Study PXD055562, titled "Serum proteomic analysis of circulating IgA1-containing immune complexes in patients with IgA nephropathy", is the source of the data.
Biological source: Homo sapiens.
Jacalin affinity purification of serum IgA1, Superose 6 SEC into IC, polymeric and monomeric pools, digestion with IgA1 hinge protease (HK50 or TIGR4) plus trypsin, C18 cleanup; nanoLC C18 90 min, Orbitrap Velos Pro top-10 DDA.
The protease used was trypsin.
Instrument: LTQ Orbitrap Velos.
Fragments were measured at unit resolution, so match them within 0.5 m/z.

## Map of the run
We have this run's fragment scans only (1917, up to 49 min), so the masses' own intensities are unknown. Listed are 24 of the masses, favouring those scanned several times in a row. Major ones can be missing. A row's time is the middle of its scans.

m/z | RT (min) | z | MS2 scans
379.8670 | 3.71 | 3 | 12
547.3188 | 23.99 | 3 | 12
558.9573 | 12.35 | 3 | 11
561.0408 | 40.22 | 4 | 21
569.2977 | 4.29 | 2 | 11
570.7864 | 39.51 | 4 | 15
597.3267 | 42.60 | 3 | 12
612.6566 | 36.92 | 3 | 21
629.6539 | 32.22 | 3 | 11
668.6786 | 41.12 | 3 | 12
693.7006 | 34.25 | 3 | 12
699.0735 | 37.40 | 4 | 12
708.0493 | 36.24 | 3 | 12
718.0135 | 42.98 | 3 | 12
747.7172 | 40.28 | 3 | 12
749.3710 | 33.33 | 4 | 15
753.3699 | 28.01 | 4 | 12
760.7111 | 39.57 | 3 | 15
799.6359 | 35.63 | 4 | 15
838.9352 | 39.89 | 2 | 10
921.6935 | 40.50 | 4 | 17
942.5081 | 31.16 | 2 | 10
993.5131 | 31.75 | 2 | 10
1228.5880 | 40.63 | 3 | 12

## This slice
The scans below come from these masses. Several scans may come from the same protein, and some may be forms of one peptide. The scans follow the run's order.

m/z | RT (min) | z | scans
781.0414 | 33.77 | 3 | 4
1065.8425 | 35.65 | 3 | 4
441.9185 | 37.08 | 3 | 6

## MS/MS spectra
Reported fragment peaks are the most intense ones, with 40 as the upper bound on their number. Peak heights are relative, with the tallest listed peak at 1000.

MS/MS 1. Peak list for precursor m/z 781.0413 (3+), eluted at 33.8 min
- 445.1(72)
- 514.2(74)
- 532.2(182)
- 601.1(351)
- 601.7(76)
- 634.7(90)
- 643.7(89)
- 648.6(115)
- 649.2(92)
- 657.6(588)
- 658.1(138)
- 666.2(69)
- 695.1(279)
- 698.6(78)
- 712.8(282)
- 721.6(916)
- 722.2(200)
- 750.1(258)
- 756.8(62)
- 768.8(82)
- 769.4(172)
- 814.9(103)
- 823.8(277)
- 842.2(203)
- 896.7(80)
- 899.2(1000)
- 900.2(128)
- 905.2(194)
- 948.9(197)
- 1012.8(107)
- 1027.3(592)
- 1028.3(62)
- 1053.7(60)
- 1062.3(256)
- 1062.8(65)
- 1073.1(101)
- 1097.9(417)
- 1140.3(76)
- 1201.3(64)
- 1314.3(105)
Marked peaks: 445.1 y4; 532.2 y5; 601.1 b10 2+; 634.7 y11 2+; 648.6 b11-H2O 2+; 657.6 b11 2+; 658.1 b5; 695.1 y6; 698.6 y12 2+; 712.8 b12-H2O 2+; 721.6 b12 2+; 750.1 b13 2+; 814.9 b14-H2O 2+; 823.8 b14 2+; 842.2 y7; 899.2 y8; 900.2 y8 M+1; 905.2 b15 2+; 948.9 b16 2+; 1012.8 b17 2+; 1027.3 y9; 1028.3 y9 M+1; 1062.3 b18 2+; 1073.1 b9; 1097.9 b19 2+; 1140.3 y10; 1201.3 b10; 1314.3 b11
Putative peptide: IYEDHDATQQLQGFYSQVAK (prob. 90%)

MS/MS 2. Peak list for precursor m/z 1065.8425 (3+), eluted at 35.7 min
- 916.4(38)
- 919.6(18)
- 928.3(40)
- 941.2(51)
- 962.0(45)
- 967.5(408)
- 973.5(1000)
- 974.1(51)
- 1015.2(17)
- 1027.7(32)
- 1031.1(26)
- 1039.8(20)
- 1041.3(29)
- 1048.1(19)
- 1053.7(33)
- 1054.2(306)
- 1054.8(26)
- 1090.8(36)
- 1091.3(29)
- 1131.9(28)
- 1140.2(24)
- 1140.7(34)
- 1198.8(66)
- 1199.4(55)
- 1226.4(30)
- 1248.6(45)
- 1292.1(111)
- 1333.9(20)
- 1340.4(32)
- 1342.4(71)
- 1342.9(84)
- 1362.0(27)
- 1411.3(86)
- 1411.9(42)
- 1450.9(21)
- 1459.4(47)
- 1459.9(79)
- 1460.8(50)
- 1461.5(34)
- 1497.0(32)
Marked peaks: 916.4 y10; 973.5 y27 3+; 1248.6 y23 2+; 1292.1 y24 2+; 1342.9 y25 2+; 1411.3 y26 2+
Putative peptide: NYPHTSVTDVTQNNFHNYFGGSEIVVAGK (prob. 99%)
From: Inter-alpha-trypsin inhibitor heavy chain H2 (ITIH2, P19823)

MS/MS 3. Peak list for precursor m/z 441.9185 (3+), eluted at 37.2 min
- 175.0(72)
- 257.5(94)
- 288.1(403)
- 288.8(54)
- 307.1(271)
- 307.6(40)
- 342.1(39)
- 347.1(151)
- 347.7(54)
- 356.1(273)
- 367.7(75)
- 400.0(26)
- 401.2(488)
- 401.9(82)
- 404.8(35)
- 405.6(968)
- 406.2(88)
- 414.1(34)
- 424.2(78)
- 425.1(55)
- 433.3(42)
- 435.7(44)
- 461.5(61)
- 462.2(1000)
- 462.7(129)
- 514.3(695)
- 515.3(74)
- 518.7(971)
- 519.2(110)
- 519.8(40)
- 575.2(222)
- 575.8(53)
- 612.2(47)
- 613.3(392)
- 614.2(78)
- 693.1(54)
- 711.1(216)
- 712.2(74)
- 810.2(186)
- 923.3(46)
Marked peaks: 175.0 y1; 288.1 y2; 307.1 y5-H2O 2+; 347.1 b6 2+; 401.2 y3; 462.2 b8 2+; 518.7 b9 2+; 575.2 b10 2+; 693.1 b6; 923.3 b8
Putative peptide: ITQHNVTELLR (prob. 45%)
From: Isoform 3 of Dynein axonemal assembly factor 3 (DNAAF3, Q8N9W5-3) (or a close relative), if the peptide is right

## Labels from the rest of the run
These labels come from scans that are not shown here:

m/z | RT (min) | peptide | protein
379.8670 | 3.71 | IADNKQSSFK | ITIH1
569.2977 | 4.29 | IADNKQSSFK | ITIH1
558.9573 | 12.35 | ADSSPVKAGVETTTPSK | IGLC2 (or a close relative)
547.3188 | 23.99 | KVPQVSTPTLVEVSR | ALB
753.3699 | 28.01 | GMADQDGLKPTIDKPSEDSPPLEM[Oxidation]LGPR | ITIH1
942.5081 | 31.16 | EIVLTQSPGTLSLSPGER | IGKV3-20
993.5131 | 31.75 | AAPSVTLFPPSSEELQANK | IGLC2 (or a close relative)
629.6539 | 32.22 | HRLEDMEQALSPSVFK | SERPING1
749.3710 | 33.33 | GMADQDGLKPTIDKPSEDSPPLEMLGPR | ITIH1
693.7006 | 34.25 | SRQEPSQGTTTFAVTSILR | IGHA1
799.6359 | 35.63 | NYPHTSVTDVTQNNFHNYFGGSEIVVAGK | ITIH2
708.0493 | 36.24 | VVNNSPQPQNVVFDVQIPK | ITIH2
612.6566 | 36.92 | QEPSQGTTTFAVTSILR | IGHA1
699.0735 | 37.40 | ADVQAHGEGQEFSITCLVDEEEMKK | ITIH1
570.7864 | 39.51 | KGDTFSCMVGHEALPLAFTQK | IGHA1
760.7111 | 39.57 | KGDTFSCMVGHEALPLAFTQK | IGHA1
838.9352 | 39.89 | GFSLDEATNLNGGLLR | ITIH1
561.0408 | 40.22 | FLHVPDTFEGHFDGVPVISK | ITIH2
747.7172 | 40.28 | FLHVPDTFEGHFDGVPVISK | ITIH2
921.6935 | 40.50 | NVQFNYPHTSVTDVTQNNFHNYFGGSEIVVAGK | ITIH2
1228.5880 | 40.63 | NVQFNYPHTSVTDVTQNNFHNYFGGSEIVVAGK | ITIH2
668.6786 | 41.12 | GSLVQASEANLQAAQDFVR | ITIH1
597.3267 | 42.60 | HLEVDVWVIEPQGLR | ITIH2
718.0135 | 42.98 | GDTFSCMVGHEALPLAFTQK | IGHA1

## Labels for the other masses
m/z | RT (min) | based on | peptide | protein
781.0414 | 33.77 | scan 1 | IYEDHDATQQLQGFYSQVAK | -
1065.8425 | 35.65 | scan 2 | NYPHTSVTDVTQNNFHNYFGGSEIVVAGK | ITIH2
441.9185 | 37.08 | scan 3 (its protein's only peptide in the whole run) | ITQHNVTELLR (only a guess) | DNAAF3 (or a close relative), if the peptide is right (rests on one peptide)